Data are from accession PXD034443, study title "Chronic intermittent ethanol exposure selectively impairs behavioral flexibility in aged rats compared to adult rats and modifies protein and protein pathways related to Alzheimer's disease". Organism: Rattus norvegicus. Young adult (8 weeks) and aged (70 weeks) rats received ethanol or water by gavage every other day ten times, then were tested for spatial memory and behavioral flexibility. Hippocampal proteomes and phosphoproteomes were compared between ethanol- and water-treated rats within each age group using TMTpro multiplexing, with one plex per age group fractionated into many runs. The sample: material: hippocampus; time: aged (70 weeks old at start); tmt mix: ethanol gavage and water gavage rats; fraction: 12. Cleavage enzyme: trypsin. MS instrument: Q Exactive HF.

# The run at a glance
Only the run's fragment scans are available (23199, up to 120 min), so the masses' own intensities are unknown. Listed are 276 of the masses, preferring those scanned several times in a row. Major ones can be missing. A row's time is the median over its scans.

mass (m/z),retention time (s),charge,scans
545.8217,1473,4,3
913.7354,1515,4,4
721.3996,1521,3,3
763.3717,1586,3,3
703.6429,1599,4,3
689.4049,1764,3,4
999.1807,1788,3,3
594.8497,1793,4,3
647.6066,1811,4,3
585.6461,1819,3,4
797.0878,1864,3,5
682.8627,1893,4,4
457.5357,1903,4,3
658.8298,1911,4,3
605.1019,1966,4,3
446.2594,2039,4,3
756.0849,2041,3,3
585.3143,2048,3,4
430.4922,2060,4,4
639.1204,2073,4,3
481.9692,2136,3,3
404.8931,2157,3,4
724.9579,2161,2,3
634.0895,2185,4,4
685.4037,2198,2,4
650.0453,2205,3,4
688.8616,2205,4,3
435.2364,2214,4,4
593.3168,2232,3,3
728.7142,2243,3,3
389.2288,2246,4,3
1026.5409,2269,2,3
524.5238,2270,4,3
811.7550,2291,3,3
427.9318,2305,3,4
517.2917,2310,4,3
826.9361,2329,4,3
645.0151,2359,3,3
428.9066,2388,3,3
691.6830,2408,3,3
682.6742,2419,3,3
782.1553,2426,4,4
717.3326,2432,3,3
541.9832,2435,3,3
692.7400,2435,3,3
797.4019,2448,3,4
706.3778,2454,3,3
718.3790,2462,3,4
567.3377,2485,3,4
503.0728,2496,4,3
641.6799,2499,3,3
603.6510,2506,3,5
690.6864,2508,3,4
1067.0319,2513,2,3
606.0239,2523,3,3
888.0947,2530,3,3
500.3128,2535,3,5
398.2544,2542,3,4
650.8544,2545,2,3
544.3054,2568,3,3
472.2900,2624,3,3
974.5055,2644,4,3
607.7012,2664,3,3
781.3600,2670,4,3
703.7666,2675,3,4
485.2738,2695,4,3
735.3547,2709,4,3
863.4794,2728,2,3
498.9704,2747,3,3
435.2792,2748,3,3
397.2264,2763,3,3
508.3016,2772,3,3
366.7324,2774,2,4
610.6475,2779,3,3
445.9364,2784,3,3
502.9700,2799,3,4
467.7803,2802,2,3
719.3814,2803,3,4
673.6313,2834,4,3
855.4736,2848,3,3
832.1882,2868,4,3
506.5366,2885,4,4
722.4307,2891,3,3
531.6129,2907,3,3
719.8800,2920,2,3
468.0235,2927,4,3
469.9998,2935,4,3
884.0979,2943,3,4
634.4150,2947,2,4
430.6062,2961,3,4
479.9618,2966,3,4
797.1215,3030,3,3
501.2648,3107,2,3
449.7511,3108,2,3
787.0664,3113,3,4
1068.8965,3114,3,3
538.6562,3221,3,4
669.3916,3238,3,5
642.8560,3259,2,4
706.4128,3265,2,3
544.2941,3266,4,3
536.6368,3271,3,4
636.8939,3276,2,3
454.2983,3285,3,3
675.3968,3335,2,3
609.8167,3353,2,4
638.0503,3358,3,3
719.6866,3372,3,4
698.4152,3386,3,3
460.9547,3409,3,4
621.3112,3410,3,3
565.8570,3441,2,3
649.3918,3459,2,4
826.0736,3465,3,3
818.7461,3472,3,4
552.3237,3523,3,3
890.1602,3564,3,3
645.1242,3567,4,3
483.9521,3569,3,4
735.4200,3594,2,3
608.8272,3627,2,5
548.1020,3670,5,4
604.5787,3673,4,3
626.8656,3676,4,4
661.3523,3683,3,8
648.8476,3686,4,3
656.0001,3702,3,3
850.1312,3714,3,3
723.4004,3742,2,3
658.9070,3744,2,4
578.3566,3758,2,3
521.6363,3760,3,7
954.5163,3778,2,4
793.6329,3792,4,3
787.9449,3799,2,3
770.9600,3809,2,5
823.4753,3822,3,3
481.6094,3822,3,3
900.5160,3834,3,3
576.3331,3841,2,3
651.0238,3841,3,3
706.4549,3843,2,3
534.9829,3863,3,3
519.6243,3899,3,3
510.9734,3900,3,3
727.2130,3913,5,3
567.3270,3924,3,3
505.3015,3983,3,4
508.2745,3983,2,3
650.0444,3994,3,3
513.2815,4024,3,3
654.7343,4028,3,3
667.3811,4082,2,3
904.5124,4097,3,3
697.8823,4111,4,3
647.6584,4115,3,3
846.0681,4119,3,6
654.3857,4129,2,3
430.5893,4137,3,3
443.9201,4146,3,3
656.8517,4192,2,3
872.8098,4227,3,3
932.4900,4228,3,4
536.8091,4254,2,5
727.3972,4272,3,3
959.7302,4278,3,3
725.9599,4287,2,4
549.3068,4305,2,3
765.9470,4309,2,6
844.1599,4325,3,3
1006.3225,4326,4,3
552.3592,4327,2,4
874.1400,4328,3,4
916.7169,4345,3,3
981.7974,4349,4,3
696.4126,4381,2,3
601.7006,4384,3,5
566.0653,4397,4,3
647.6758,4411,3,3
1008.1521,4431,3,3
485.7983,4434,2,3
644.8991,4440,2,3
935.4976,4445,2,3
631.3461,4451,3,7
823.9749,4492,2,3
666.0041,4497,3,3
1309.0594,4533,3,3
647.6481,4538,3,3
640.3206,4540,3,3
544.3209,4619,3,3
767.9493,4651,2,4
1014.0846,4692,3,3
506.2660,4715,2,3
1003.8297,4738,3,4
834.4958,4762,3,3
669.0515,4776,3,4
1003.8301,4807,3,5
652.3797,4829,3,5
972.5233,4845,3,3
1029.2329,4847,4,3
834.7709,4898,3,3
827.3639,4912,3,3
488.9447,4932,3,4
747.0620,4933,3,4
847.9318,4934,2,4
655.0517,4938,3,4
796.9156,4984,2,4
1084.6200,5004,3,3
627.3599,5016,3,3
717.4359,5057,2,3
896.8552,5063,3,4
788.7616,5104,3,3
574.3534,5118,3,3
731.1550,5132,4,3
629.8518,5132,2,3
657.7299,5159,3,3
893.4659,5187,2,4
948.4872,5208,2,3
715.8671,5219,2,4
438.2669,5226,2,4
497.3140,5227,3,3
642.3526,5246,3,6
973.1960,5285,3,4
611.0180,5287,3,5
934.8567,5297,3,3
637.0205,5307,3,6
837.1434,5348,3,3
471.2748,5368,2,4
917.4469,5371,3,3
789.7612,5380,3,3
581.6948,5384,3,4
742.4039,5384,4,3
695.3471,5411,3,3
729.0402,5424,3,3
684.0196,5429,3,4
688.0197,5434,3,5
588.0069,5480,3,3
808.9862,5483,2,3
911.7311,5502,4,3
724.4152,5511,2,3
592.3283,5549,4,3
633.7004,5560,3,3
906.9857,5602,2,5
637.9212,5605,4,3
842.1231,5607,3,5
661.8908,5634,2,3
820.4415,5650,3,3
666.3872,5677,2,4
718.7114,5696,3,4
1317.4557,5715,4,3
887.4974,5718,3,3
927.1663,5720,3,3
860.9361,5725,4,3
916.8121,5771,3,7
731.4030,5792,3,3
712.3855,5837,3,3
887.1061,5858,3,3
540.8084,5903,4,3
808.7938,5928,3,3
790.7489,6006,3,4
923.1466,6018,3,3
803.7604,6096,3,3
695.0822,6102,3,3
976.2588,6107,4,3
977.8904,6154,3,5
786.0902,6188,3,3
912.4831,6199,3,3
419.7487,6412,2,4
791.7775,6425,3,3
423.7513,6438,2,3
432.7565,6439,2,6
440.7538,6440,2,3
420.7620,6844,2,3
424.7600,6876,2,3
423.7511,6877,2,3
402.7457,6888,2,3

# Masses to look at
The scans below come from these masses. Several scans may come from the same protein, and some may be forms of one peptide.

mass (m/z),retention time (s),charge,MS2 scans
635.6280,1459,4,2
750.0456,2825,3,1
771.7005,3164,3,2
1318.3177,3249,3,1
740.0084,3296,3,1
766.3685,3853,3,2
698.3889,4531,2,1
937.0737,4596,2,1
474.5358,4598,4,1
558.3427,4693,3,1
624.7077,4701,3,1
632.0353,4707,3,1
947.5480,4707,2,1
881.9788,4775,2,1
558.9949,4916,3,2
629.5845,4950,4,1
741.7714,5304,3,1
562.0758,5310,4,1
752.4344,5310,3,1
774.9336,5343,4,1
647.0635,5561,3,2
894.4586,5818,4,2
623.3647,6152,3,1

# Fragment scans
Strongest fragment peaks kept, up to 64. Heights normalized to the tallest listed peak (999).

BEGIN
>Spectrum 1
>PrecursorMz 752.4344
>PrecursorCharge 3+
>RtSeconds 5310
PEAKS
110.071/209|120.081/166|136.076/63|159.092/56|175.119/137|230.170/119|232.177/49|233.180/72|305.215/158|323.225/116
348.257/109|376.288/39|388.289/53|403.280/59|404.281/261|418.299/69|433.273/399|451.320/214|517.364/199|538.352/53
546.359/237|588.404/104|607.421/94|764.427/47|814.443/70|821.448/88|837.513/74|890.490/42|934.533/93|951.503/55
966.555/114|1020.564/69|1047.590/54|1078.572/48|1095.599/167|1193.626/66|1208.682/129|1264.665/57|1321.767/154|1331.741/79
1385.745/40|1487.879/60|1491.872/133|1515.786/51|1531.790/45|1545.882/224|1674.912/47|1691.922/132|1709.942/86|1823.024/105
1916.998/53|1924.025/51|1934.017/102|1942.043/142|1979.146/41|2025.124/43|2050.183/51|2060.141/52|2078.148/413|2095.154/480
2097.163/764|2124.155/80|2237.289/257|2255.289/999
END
Interpreted peaks: 2255.289 precursor | 433.273 b1 | 546.359 b2 | 1095.599 y6 | 305.215 tag ion | 1321.767 y8 | 175.119 y1 | 1491.872 y10 | 1691.922 y11-H2O | 1208.682 y7 | 966.555 y5 | 1823.024 y12 | 607.421 y2 | 934.533 b5 | 821.448 b4 | 1709.942 y11 | 837.513 y4 | 159.092 Imm-W | 1078.572 y6-NH3 | 764.427 b3
Assignment: (+304.21)-QLW(+31.99)GLLIEETEK(+304.21)R [0.90]

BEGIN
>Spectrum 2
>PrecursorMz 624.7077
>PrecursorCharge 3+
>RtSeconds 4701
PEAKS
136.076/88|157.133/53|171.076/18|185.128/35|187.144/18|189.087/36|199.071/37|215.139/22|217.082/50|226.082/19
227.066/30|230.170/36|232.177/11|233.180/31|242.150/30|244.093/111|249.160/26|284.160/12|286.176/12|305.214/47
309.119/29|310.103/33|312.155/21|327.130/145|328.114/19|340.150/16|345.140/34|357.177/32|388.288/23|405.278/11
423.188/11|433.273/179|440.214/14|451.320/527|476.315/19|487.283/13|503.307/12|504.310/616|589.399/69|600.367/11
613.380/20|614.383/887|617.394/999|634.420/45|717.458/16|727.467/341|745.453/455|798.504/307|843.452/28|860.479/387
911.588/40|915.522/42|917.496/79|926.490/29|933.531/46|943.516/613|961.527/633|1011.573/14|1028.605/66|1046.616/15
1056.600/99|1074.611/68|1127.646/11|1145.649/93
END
Interpreted peaks: 617.394 b3 | 614.383 y2 | 961.527 b6 | 504.310 b2 | 943.516 b6-H2O | 451.320 y1 | 745.453 b4 | 860.479 b5 | 727.467 y3 | 798.504 y4 | 433.273 b1 | 327.130 internal QDT-H2O | 244.093 internal QD | 1056.600 b7-H2O | 1145.649 b8 | 136.076 Imm-Y | 589.399 a3 | 1074.611 b7 | 157.133 internal AL-CO | 217.082 internal DT | 305.214 tag ion | 933.531 a6 | 911.588 y5 | 199.071 internal DT-H2O | 189.087 internal DT-CO | 185.128 internal AL | 345.140 internal QDT | 357.177 internal LQD | 242.150 internal LQ | 843.452 b5-NH3 | 215.139 internal TL | 476.315 a2 | 187.144 internal TL-CO | 717.458 a4 | 1046.616 a7 | 487.283 b2-NH3 | 286.176 internal TLA | 600.367 b3-NH3 | 405.278 a1
Assignment: (+304.21)-QALQDTLALYK(+304.21) [0.99]

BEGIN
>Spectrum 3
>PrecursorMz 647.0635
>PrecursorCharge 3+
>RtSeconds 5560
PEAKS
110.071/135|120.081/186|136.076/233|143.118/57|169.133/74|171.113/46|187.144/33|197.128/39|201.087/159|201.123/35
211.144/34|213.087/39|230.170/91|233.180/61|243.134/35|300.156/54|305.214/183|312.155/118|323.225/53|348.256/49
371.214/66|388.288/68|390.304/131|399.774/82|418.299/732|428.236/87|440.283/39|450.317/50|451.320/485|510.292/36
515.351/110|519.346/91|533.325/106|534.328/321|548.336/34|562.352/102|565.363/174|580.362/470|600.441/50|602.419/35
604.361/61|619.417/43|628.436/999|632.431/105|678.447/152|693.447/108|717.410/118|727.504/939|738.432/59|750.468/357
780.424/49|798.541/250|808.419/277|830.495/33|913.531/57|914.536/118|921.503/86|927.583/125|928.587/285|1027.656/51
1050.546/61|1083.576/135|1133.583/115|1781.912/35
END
Interpreted peaks: 628.436 b3 | 727.504 b4 | 418.299 b1 | 451.320 y1 | 580.362 y2 | 750.468 y4 | 798.541 b5 | 136.076 Imm-Y | 305.214 tag ion | 201.087 internal AE | 390.304 a1 | 927.583 b6 | 515.351 b2 | 693.447 y3 | 562.352 y2-H2O | 143.118 internal VA-CO | 913.531 y5 | 300.156 internal VAE | 600.441 a3 | 171.113 internal VA | 510.292 internal PLVAE | 243.134 internal IE | 211.144 internal PL
Assignment: (+304.21)-IPLVAEVYGIEK(+304.21) [0.99]

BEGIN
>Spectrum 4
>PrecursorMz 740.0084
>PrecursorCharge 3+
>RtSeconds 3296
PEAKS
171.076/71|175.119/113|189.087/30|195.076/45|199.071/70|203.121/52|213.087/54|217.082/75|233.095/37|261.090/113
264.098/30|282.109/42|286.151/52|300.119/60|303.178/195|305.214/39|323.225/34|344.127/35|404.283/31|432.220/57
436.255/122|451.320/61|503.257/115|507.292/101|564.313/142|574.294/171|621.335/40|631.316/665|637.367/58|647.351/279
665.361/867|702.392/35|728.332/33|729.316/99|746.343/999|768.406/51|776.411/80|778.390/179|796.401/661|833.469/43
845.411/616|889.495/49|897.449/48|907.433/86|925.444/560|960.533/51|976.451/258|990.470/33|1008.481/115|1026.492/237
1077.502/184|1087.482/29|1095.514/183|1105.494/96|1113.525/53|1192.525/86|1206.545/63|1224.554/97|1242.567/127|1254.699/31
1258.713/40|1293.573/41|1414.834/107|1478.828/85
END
Interpreted peaks: 746.343 y7 | 665.361 b4 | 631.316 y6 | 796.401 b5 | 845.411 y8 | 925.444 b6 | 647.351 b4-H2O | 976.451 y9 | 1026.492 b7 | 303.178 y2 | 1095.514 b8-H2O | 778.390 b5-H2O | 574.294 y5 | 564.313 b3 | 1242.567 b9 | 436.255 b1 | 503.257 y4 | 1008.481 b7-H2O | 261.090 internal ME | 175.119 y1 | 507.292 b2 | 729.316 y7-NH3 | 1224.554 b9-H2O | 1105.494 y10 | 907.433 b6-H2O | 1192.525 y11 | 217.082 internal SE | 171.076 internal TS-H2O | 199.071 internal SE-H2O | 637.367 a4 | 432.220 y3 | 1113.525 b8 | 286.151 y2-NH3 | 768.406 a5 | 897.449 a6 | 1293.573 y12 | 305.214 tag ion | 233.095 internal TM | 728.332 y7-H2O | 189.087 internal TS | 1087.482 y10-H2O
Assignment: (+304.21)-MAGTMETSEMVN(+0.98)GAAEQR [0.99]

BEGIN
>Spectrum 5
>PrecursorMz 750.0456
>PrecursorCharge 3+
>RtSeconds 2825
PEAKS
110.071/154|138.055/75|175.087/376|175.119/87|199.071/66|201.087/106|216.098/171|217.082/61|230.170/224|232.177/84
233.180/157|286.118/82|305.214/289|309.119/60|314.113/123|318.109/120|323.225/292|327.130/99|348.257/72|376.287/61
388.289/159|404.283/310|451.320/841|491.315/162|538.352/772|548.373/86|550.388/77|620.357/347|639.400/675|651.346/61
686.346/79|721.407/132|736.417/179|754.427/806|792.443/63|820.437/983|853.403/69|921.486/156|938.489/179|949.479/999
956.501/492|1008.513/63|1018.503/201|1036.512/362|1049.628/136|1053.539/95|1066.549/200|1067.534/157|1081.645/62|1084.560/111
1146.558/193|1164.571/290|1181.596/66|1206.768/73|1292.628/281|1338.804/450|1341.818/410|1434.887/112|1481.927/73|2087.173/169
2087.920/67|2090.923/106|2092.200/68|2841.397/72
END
Interpreted peaks: 949.479 b6 | 820.437 b5 | 451.320 y1 | 754.427 y4 | 538.352 y2 | 639.400 y3 | 956.501 y5 | 1036.512 b7 | 620.357 b3 | 404.283 b1 | 1164.571 b8 | 305.214 tag ion | 1292.628 b9 | 1018.503 b7-H2O | 1066.549 y6-H2O | 1146.558 b8-H2O | 938.489 y5-H2O | 736.417 y4-H2O | 216.098 internal SQ | 491.315 b2 | 1067.534 y6-NH3 | 921.486 a6 | 318.109 internal W(+15.99)D | 1084.560 y6 | 201.087 internal EA | 199.071 internal SE-H2O | 1008.513 a7 | 792.443 a5 | 376.287 a1 | 217.082 internal SE
Assignment: (+304.21)-VSEEAESQQW(+15.99)DTSK(+304.21) [0.90]

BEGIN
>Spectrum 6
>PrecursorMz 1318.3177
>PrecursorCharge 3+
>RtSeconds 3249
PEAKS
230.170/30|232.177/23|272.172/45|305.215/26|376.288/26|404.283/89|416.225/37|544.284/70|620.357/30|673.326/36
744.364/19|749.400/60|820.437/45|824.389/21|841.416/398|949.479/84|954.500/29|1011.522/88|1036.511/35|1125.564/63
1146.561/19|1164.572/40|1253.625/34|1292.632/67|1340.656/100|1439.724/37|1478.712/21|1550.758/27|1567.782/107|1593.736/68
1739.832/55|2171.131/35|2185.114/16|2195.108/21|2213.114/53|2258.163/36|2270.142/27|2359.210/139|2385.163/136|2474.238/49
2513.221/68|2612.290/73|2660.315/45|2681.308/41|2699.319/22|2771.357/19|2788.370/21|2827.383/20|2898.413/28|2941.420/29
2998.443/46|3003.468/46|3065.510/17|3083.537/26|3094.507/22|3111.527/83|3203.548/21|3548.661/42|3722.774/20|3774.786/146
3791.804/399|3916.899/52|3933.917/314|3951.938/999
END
Against scan 5, the neutral mass is about 1704.82 Da heavier. Shared peaks include scan 5's b1, b3, b5, b6, b7, b8 and b9.
Interpreted peaks: 841.416 y8 | 1567.782 y15 | 1340.656 y13 | 404.283 b1 | 1011.522 y10 | 949.479 b6 | 544.284 y5 | 1593.736 b11 | 1292.632 b9 | 1125.564 y11 | 749.400 b4 | 1739.832 y17 | 820.437 b5 | 272.172 y2 | 1164.572 b8 | 1439.724 y14 | 416.225 y4 | 673.326 y6 | 1036.511 b7 | 1253.625 y12 | 620.357 b3 | 954.500 y9 | 1550.758 y15-NH3 | 305.215 tag ion | 376.288 a1 | 3094.507 b23-H2O | 824.389 y8-NH3 | 1478.712 b10 | 744.364 y7 | 2771.357 y23-H2O | 1146.561 b8-H2O
Assignment: (+304.21)-VSEEAESQQWDTSK(+304.21)GDQVSQNGLPAEQGSPR [0.99]

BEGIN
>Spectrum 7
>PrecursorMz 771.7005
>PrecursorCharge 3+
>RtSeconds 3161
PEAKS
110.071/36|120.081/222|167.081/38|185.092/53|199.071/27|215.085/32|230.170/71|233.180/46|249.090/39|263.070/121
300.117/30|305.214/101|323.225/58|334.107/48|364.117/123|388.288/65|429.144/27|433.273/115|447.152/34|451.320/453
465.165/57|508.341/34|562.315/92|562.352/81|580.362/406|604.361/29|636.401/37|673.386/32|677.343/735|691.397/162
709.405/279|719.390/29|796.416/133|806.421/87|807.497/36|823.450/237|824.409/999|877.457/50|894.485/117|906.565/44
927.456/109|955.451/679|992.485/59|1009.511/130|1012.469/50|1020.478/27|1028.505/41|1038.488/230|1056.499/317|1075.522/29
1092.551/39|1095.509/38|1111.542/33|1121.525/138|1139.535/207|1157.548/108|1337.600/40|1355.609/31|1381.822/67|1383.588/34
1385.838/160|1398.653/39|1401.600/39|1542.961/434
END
Interpreted peaks: 824.409 b4 | 677.343 b3 | 955.451 b5 | 451.320 y1 | 580.362 y2 | 1056.499 b6 | 709.405 y3 | 823.450 y4 | 1038.488 b6-H2O | 120.081 Imm-F | 1139.535 b7-H2O | 691.397 y3-H2O | 796.416 a4 | 1009.511 y6 | 364.117 internal TM(+15.99)D | 263.070 internal M(+15.99)D | 894.485 y5 | 433.273 b1 | 927.456 a5 | 1157.548 b7 | 305.214 tag ion | 562.315 b2 | 806.421 y4-NH3 | 562.352 y2-H2O | 992.485 y6-NH3 | 465.165 internal TTM(+15.99)D | 877.457 y5-NH3 | 334.107 internal M(+15.99)DA | 1028.505 a6 | 1401.600 b9-H2O | 1092.551 y7-CH4SO | 249.090 internal TM(+15.99) | 1355.609 b9-CH4SO
Assignment: (+304.21)-QEDFMTTM(+15.99)DANEEK(+304.21) [0.99]

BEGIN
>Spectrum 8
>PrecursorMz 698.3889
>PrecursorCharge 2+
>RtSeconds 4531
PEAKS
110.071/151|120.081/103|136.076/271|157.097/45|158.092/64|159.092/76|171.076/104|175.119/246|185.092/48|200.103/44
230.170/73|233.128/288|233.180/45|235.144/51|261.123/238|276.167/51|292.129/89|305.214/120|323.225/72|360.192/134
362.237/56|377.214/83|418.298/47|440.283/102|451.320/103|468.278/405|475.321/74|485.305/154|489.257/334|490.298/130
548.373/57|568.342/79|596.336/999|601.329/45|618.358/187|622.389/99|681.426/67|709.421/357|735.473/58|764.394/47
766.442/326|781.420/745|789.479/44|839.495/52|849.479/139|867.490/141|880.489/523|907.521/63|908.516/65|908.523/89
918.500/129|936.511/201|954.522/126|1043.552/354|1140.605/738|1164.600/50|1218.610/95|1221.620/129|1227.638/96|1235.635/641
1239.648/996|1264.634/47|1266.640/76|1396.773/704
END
Interpreted peaks: 489.257 y3 | 175.119 y1 | 305.214 tag ion | 120.081 Imm-F | 622.389 b3 | 159.092 Imm-W | 475.321 b2 | 158.092 y1-NH3 | 907.521 b6 | 735.473 b4 | 362.237 b1
Assignment: (+304.21)-GIFLGDQWR [0.90]

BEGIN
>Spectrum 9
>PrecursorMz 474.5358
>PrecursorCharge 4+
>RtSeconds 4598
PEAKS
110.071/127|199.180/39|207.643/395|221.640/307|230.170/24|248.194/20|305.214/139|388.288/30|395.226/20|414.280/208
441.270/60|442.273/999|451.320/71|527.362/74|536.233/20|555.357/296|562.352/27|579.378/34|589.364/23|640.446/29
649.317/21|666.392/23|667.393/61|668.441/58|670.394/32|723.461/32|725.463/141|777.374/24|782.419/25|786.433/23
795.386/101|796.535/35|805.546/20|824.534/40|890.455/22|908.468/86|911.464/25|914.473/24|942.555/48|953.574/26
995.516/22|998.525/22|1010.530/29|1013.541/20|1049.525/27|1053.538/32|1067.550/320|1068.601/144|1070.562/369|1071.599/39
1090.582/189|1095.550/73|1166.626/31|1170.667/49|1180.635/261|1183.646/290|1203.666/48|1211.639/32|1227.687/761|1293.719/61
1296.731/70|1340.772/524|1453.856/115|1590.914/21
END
Interpreted peaks: 442.273 b1 | 1227.687 y8 | 1340.772 y9 | 221.640 b1++ | 555.357 b2 | 414.280 a1 | 1090.582 b7 | 725.463 b4 | 305.214 tag ion | 110.071 Imm-H | 1453.856 y10 | 527.362 a2 | 451.320 y1 | 668.441 b3 | 1170.667 y7 | 1203.666 b8 | 942.555 y5 | 824.534 b5 | 1071.599 y6 | 796.535 a5 | 579.378 y2 | 640.446 a3 | 562.352 y2-NH3 | 953.574 b6 | 805.546 y4
Assignment: (+304.21)-HLLGVEDLLQK(+304.21) with a sodium ion in place of a proton (+21.982 Da); the site is not settled [0.90]

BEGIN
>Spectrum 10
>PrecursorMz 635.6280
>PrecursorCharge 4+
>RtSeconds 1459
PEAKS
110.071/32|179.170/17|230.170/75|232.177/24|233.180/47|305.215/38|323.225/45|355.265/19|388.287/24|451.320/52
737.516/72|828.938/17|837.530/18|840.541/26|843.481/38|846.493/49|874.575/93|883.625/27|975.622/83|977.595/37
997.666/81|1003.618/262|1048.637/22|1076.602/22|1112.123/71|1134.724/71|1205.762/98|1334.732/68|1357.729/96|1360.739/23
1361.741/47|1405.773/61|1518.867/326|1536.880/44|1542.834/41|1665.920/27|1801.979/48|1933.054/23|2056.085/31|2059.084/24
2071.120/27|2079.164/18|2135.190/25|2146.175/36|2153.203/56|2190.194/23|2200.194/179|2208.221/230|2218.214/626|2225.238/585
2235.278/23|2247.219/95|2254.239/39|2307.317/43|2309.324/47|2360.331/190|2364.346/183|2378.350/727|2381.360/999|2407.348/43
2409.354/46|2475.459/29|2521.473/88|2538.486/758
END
Interpreted peaks: 1518.867 y7-H2O | 1003.618 b3 | 1205.762 y5 | 874.575 b2 | 975.622 a3 | 997.666 y3 | 737.516 b1 | 1134.724 y4 | 1334.732 b5 | 1405.773 b6 | 451.320 y1 | 1536.880 y7 | 1542.834 b7 | 305.215 tag ion | 110.071 Imm-H | 883.625 y2 | 1665.920 y8 | 828.938 b8++
Assignment: (+304.21)-K(+304.21)HEW(+15.99)EAHNK(+304.21)K(+304.21) [0.75]

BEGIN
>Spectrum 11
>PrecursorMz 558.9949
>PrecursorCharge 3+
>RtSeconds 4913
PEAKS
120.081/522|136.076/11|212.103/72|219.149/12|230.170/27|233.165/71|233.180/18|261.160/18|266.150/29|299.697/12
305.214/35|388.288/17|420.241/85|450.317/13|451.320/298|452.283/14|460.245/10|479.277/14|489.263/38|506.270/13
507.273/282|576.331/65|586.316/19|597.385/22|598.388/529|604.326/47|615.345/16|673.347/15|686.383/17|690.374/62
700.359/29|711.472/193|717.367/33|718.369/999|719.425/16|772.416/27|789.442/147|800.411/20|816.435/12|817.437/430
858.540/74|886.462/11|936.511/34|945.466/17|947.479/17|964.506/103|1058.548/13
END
Interpreted peaks: 718.369 b4 | 598.388 y2 | 120.081 Imm-F | 817.437 b5 | 451.320 y1 | 507.273 b2 | 711.472 y3 | 789.442 a5 | 964.506 b6 | 420.241 b1 | 858.540 y4 | 212.103 internal PN | 233.165 internal FL-CO | 576.331 a3 | 690.374 a4 | 604.326 b3 | 489.263 b2-H2O | 305.214 tag ion | 936.511 a6 | 700.359 b4-H2O | 800.411 b5-NH3 | 586.316 b3-H2O | 261.160 internal FL | 947.479 b6-NH3 | 479.277 a2 | 299.697 y2++
Assignment: (+304.21)-DSPNVFLFK(+304.21) [0.99]

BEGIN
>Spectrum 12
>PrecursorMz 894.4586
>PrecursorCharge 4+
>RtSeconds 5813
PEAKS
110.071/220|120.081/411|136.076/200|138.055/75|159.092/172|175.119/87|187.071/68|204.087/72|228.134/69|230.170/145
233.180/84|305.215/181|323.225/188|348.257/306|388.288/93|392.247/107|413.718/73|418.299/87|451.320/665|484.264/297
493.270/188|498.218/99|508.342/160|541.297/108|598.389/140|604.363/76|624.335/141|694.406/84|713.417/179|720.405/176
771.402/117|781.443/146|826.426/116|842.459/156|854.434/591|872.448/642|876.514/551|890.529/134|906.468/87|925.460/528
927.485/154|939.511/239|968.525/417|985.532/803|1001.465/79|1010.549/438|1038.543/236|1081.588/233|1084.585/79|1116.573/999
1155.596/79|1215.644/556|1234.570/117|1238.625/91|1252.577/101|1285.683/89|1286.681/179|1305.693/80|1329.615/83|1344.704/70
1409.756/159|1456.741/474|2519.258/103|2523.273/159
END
Interpreted peaks: no ion series assigned
Assignment: unidentified

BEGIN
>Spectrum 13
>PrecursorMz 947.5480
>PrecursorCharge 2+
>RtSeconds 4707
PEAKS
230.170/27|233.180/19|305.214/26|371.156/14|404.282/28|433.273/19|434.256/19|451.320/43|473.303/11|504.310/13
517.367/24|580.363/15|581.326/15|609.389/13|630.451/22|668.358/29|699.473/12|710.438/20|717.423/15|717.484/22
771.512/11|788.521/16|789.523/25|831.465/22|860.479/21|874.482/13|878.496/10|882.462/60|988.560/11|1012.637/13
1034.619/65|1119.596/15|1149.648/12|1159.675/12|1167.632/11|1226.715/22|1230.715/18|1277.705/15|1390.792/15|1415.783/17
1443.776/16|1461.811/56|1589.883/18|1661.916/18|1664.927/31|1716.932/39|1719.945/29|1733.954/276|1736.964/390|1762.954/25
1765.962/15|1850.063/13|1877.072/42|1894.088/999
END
Interpreted peaks: 1894.088 precursor | 882.462 b5 | 451.320 y1 | 305.214 tag ion | 710.438 y3-NH3 | 433.273 b1 | 1415.783 a10 | 1443.776 b10 | 1390.792 y9 | 1277.705 y8 | 1012.637 y6 | 504.310 b2 | 1149.648 y7 | 1167.632 b8
Assignment: (+304.21)-QALQDTLALYK(+304.21) with a sodium ion in place of a proton (+21.982 Da); the site is not settled [0.40]

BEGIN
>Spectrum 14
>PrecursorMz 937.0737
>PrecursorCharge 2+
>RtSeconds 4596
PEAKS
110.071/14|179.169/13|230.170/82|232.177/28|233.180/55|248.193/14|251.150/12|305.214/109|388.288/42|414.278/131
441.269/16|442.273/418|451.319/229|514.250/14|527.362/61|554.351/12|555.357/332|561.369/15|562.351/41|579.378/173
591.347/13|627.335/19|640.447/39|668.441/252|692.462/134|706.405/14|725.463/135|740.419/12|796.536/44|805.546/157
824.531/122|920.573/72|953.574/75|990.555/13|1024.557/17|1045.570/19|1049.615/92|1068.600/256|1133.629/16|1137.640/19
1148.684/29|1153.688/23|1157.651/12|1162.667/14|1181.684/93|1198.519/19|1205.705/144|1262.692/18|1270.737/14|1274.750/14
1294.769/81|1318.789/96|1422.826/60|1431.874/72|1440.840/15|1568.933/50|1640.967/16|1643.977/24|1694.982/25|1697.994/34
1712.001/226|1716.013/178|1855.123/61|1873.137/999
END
Relative to scan 9, the neutral mass is about 21.98 Da lighter. The peaks in common include that scan's b2, b3, b4, b5, b6, y1, y2 and y4. Shifted by that mass: scan 9's b7 to 1068.600, b8 to 1181.684, y5 to 920.573, y6 to 1049.615, y7 to 1148.684.
Interpreted peaks: 1873.137 precursor | 442.273 b1 | 555.357 b2 | 1068.600 b7 | 668.441 b3 | 451.319 y1 | 579.378 y2 | 805.546 y4 | 1205.705 y8 | 725.463 b4 | 692.462 y3 | 414.278 a1 | 824.531 b5 | 305.214 tag ion | 1318.789 y9 | 1181.684 b8 | 1049.615 y6 | 1294.769 b9 | 953.574 b6 | 920.573 y5 | 1431.874 y10 | 527.362 a2 | 1422.826 b10 | 796.536 a5 | 562.351 y2-NH3 | 640.447 a3 | 1148.684 y7 | 1153.688 a8 | 561.369 y2-H2O | 110.071 Imm-H | 591.347 b8++
Assignment: (+304.21)-HLLGVEDLLQK(+304.21) [0.99]

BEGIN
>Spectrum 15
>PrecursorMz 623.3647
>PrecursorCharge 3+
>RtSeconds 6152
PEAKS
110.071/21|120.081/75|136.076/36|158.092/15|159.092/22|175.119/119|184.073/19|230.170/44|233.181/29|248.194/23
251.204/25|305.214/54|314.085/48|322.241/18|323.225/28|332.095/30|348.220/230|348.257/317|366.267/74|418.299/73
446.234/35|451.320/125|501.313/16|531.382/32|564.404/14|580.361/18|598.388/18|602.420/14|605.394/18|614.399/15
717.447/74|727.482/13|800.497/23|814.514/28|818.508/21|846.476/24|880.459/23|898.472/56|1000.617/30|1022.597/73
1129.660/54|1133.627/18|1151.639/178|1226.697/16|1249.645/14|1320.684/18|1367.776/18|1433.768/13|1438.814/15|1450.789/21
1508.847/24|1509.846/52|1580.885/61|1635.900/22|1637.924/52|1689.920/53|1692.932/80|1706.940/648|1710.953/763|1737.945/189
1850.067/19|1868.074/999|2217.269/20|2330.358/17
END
Interpreted peaks: 1868.074 precursor | 1151.639 y11 | 175.119 y1 | 717.447 b4 | 418.299 b1 | 1580.885 b13 | 305.214 tag ion | 1509.846 b12 | 531.382 b2 | 1000.617 y10 | 814.514 y8 | 1450.789 y14 | 1367.776 b10 | 1320.684 y13-NH3 | 1133.627 y11-H2O | 501.313 y5 | 158.092 y1-NH3 | 1438.814 b11 | 614.399 y6 | 1249.645 y12-NH3 | 602.420 b3 | 1433.768 y14-NH3 | 727.482 y7
Assignment: (+304.21)-LIADESVSLLAAALR plus a sodium ion in place of a proton (+21.982 Da), site not determined [0.90]

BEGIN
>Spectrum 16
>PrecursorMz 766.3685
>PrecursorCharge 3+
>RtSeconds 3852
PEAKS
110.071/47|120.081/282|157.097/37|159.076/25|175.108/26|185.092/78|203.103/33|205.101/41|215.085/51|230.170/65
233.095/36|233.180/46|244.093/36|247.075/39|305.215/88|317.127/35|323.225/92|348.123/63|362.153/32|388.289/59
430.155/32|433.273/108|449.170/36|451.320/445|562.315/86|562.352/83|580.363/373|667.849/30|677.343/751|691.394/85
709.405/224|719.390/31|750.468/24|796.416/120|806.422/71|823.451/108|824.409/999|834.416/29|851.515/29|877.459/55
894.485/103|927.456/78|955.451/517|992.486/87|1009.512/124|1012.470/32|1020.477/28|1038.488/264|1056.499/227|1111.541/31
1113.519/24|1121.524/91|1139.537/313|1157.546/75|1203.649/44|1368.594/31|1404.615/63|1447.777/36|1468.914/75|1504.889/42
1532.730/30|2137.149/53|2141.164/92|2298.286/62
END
Against scan 7, the neutral mass is about 16.00 Da lighter. The peaks in common include scan 7's b6, b7, y1, y2, y3, y4, y5 and y6.
Interpreted peaks: 824.409 b4 | 677.343 b3 | 955.451 b5 | 451.320 y1 | 580.363 y2 | 1139.537 b7-H2O | 120.081 Imm-F | 1038.488 b6-H2O | 1056.499 b6 | 709.405 y3 | 1009.512 y6 | 796.416 a4 | 433.273 b1 | 823.451 y4 | 894.485 y5 | 305.215 tag ion | 992.486 y6-NH3 | 562.315 b2 | 691.394 y3-H2O | 562.352 y2-H2O | 927.456 a5 | 185.092 internal TT-H2O | 1157.546 b7 | 806.422 y4-NH3 | 348.123 internal TMD | 877.459 y5-NH3 | 215.085 internal MT-H2O | 205.101 internal MT-CO | 247.075 internal MD | 244.093 internal NE | 449.170 internal TTMD | 233.095 internal MT | 203.103 internal TT | 430.155 internal DANE | 175.108 internal TT-CO
Assignment: (+304.21)-QEDFMTTMDANEEK(+304.21) [0.99]

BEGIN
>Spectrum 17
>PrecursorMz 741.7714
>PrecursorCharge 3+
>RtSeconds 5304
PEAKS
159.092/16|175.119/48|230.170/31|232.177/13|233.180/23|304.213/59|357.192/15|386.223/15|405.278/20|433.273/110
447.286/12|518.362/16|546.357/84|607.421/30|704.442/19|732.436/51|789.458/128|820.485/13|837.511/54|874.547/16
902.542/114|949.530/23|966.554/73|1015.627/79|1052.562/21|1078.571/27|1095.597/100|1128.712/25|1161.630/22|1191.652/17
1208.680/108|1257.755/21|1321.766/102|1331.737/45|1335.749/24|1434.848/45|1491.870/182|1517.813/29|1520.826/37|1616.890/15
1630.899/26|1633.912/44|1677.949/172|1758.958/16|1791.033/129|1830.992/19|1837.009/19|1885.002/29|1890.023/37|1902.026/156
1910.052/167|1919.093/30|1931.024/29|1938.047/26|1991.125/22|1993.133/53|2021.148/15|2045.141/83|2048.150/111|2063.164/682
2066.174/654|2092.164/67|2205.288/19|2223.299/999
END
Against scan 1, this peptide measures about 31.99 Da lighter. The peaks in common include scan 1's y1, y2, y4, y5, y6, y7, y8 and y10. Shifted by that mass: that scan's b3 to 732.436, b4 to 789.458, b5 to 902.542, y11 to 1677.949, y12 to 1791.033.
Interpreted peaks: 2223.299 precursor | 1491.870 y10 | 1677.949 y11 | 1791.033 y12 | 789.458 b4 | 902.542 b5 | 433.273 b1 | 1208.680 y7 | 1321.766 y8 | 1095.597 y6 | 546.357 b2 | 1015.627 b6 | 966.554 y5 | 304.213 y2++ | 837.511 y4 | 732.436 b3 | 175.119 y1 | 1434.848 y9 | 607.421 y2 | 1078.571 y6-NH3 | 1128.712 b7 | 949.530 y5-NH3 | 1257.755 b8 | 405.278 a1 | 704.442 a3 | 1191.652 y7-NH3 | 874.547 a5 | 518.362 a2 | 159.092 Imm-W | 357.192 internal LWG | 1616.890 b11 | 820.485 y4-NH3
Assignment: (+304.21)-QLWGLLIEETEK(+304.21)R [0.99]

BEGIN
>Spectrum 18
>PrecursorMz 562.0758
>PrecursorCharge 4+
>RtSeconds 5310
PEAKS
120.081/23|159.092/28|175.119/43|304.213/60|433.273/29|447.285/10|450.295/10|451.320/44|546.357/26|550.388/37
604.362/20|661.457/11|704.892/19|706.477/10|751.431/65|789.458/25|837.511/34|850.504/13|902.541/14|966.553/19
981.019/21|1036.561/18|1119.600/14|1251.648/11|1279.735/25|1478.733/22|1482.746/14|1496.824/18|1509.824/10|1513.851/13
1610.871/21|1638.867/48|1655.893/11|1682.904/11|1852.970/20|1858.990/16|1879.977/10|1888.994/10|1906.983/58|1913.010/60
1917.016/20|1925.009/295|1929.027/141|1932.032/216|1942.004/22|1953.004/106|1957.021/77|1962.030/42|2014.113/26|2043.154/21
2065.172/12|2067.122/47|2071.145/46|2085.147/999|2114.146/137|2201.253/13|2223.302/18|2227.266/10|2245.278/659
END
Interpreted peaks: 2245.278 precursor | 304.213 y2++ | 1638.867 b11 | 175.119 y1 | 837.511 y4 | 433.273 b1 | 159.092 Imm-W | 546.357 b2 | 1279.735 b8 | 789.458 b4 | 1610.871 a11 | 966.553 y5 | 1496.824 y10-NH3 | 902.541 b5 | 1513.851 y10 | 1682.904 y11-NH3 | 1509.824 b10
Assignment: (+304.21)-QLWGLLIEETEK(+304.21)R and a sodium ion in place of a proton (+21.982 Da), position not fixed by the fragments [0.40]

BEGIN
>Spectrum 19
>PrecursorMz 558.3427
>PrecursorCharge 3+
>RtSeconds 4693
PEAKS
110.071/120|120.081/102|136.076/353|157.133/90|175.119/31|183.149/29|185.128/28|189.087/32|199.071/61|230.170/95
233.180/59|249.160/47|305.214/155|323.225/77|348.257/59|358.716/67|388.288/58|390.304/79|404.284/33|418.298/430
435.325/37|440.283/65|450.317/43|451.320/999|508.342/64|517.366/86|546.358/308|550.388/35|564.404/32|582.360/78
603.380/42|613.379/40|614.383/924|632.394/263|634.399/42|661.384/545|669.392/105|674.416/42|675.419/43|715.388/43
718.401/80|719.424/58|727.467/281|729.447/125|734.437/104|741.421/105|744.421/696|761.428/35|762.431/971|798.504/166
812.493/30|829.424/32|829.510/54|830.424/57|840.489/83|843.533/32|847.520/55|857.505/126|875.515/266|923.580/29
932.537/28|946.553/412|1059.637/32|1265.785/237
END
Relative to scan 2, this peptide measures about 199.10 Da lighter. Recurring here: scan 2's y1, y2, y3 and y4. Shifted by that mass: that scan's b3 to 418.298 (b1 here), b4 to 546.358 (b2 here), b5 to 661.384 (b3 here), b6 to 762.431 (b4 here), b7 to 875.515 (b5 here).
Interpreted peaks: 451.320 y1 | 762.431 b4 | 614.383 y2 | 744.421 b4-H2O | 661.384 b3 | 418.298 b1 | 946.553 b6 | 136.076 Imm-Y | 546.358 b2 | 727.467 y3 | 875.515 b5 | 798.504 y4 | 305.214 tag ion | 857.505 b5-H2O | 734.437 a4 | 157.133 internal LA-CO | 390.304 a1 | 847.520 a5 | 1059.637 b7 | 185.128 internal LA
Assignment: (+304.21)-LQDTLALYK(+304.21) [0.99]

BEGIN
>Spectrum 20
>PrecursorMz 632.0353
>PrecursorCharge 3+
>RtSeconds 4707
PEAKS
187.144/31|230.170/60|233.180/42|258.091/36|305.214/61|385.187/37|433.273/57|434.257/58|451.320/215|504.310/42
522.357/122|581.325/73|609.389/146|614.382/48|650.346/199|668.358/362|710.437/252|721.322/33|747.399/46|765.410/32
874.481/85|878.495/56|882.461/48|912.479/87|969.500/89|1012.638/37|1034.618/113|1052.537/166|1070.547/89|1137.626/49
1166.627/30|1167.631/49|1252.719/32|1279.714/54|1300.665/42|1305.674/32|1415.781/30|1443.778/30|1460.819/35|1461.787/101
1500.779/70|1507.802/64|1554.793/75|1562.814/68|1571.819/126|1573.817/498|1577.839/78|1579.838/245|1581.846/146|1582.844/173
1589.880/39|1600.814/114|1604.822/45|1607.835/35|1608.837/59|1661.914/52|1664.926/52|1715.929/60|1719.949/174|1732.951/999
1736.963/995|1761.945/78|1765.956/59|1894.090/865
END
Interpreted peaks: 1894.090 precursor | 710.437 y3-NH3 | 451.320 y1 | 305.214 tag ion | 433.273 b1 | 1167.631 b8 | 614.382 y2 | 882.461 b5 | 504.310 b2 | 1012.638 y6 | 1443.778 b10 | 1415.781 a10
Assignment: (+304.21)-QALQDTLALYK(+304.21) and a sodium ion in place of a proton (+21.982 Da), position not fixed by the fragments [0.40]

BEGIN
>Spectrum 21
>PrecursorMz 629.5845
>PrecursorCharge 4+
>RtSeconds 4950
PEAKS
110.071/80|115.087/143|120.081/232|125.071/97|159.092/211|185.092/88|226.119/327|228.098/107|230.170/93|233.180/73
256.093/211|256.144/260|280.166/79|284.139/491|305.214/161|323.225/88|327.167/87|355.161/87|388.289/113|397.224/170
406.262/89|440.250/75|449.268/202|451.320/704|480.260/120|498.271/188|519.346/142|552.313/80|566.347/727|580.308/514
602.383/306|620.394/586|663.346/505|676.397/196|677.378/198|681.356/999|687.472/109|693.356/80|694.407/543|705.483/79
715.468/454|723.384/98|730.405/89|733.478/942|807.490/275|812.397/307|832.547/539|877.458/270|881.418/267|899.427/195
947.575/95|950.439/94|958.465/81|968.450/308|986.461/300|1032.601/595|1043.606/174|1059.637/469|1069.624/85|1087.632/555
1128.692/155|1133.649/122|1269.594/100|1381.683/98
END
Interpreted peaks: 681.356 b4 | 566.347 y2 | 451.320 y1 | 1032.601 y6 | 694.407 y3 | 580.308 b3 | 663.346 b4-H2O | 284.139 internal PW | 226.119 internal PQ | 968.450 b7-H2O | 812.397 b5 | 986.461 b7 | 807.490 y4 | 881.418 b6-H2O | 256.144 internal PW-CO | 159.092 Imm-W | 449.268 b2 | 677.378 y3-NH3 | 676.397 y3-H2O | 899.427 b6 | 498.271 internal PWIT | 397.224 internal PWI | 305.214 tag ion | 1133.649 y7 | 1269.594 b9 | 723.384 internal PWITPQ | 185.092 internal SP | 327.167 internal TPQ | 958.465 a7 | 552.313 a3 | 440.250 internal ITPQ
Assignment: (+304.21)-GSMTMSSPWITPQLQDK(+304.21) [0.99]

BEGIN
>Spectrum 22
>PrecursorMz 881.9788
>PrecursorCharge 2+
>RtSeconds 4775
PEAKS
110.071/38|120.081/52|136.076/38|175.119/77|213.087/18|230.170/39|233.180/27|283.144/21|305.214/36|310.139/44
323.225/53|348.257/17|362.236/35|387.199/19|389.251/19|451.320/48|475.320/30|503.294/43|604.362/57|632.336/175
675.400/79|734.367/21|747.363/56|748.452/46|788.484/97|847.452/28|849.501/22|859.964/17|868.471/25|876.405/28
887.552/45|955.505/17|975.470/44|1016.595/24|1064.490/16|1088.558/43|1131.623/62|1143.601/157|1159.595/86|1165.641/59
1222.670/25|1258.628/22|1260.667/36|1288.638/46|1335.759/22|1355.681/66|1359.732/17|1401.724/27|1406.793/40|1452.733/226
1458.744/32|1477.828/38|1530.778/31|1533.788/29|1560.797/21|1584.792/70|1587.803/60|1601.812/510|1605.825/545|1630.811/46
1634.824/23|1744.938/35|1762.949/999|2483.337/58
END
Interpreted peaks: 1762.949 precursor | 632.336 y5 | 788.484 b5 | 1159.595 y10 | 675.400 b4 | 175.119 y1 | 1131.623 b8 | 604.362 b3 | 747.363 y6 | 1288.638 y11 | 887.552 b6 | 975.470 y8 | 1088.558 y9 | 503.294 y4 | 305.214 tag ion | 1260.667 b9 | 362.236 b1 | 475.320 b2 | 876.405 y7 | 1401.724 y12 | 1016.595 b7 | 387.199 y3-NH3 | 1359.732 b10
Assignment: (+304.21)-GLEAIVEDEVTQR [0.99]

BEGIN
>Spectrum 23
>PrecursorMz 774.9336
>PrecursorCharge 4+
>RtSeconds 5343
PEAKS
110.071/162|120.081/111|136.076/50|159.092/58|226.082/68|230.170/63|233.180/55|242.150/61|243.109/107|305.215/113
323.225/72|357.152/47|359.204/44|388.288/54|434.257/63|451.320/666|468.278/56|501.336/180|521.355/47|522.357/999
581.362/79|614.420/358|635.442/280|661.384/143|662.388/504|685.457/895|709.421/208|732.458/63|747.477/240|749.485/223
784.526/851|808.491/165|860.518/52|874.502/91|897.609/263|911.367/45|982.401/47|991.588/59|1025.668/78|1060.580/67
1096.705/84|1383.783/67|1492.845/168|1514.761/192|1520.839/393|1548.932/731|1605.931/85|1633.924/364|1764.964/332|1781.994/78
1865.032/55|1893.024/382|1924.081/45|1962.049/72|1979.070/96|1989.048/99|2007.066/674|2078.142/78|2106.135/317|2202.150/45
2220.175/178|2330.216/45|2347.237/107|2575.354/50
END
Interpreted peaks: 522.357 y2 | 685.457 b4 | 784.526 b5 | 2007.066 b16 | 451.320 y1 | 1520.839 b12 | 1893.024 b15 | 1633.924 b13 | 614.420 b3 | 1764.964 b14 | 2106.135 b17 | 635.442 y3 | 897.609 b6 | 749.485 y4 | 501.336 b2 | 2220.175 b18 | 1492.845 a12 | 110.071 Imm-H | 305.215 tag ion | 243.109 internal QN | 1989.048 b16-H2O | 1979.070 a16 | 1605.931 a13 | 1096.705 b8 | 1025.668 b7 | 2078.142 a17 | 1383.783 b11 | 732.458 y4-NH3 | 242.150 internal IQ | 991.588 y6 | 1865.032 a15 | 860.518 y5-NH3 | 2575.354 b21 | 357.152 internal NQN | 2330.216 b19-H2O | 2202.150 b18-H2O
Assignment: (+304.21)-PVLAVIQAGDDHLMQNVNQNLAK(+304.21) [0.99]

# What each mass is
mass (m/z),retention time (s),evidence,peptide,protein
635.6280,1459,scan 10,(+304.21)-K(+304.21)HEW(+15.99)EAHNK(+304.21)K(+304.21) (uncertain),"Sptbn1, if the peptide is right"
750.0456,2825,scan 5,(+304.21)-VSEEAESQQW(+15.99)DTSK(+304.21),Sptbn1
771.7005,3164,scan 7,(+304.21)-QEDFMTTM(+15.99)DANEEK(+304.21),Sptbn1
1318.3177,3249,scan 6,(+304.21)-VSEEAESQQWDTSK(+304.21)GDQVSQNGLPAEQGSPR,Sptbn1
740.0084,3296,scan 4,(+304.21)-MAGTMETSEMVN(+0.98)GAAEQR,Sptbn1
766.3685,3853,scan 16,(+304.21)-QEDFMTTMDANEEK(+304.21),Sptbn1
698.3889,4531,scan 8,(+304.21)-GIFLGDQWR,Pum1
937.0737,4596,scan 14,(+304.21)-HLLGVEDLLQK(+304.21),Sptbn1
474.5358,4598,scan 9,(+304.21)-HLLGVEDLLQK(+304.21) + a sodium ion in place of a proton (+21.982 Da) (site open),Sptbn1
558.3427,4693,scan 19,(+304.21)-LQDTLALYK(+304.21),Sptbn1
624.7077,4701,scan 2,(+304.21)-QALQDTLALYK(+304.21),Sptbn1
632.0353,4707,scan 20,"(+304.21)-QALQDTLALYK(+304.21), carrying a sodium ion in place of a proton (+21.982 Da) at an undetermined site (only a guess)","Sptbn1, if the peptide is right"
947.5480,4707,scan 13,(+304.21)-QALQDTLALYK(+304.21) with a sodium ion in place of a proton (+21.982 Da); the site is not settled (only a guess),"Sptbn1, if the peptide is right"
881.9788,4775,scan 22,(+304.21)-GLEAIVEDEVTQR,Gpat3
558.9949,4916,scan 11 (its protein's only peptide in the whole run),(+304.21)-DSPNVFLFK(+304.21),Cnr1 (rests on one peptide)
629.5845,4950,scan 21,(+304.21)-GSMTMSSPWITPQLQDK(+304.21),Mthfd1l
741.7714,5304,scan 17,(+304.21)-QLWGLLIEETEK(+304.21)R,Sptbn1
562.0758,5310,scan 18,(+304.21)-QLWGLLIEETEK(+304.21)R with a sodium ion in place of a proton (+21.982 Da); the site is not settled (only a guess),"Sptbn1, if the peptide is right"
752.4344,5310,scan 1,(+304.21)-QLW(+31.99)GLLIEETEK(+304.21)R,Sptbn1
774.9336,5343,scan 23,(+304.21)-PVLAVIQAGDDHLMQNVNQNLAK(+304.21),Mthfd1l
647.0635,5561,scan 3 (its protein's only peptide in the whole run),(+304.21)-IPLVAEVYGIEK(+304.21),Ganc (rests on one peptide)
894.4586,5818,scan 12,unassigned,-
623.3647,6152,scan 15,(+304.21)-LIADESVSLLAAALR with a sodium ion in place of a proton (+21.982 Da) (unlocalised),Mthfd1l

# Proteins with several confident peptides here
- Scans 1, 2, 4, 5, 6, 7, 9, 14, 16, 17 and 19: 8 peptides of Spectrin beta chain (Sptbn1, A6JQC5). These scans cover residues 559-569, 843-853, 1211-1224, 1572-1584 and 2109-2157 of its 2363 residues. Scans 10, 13, 18 and 20 may belong here too.
- Scans 15, 21 and 23: 3 peptides of Monofunctional C1-tetrahydrofolate synthase, mitochondrial (Mthfd1l, B2GUZ3). These scans cover residues 97-119, 243-259 and 311-325 of its 977 residues.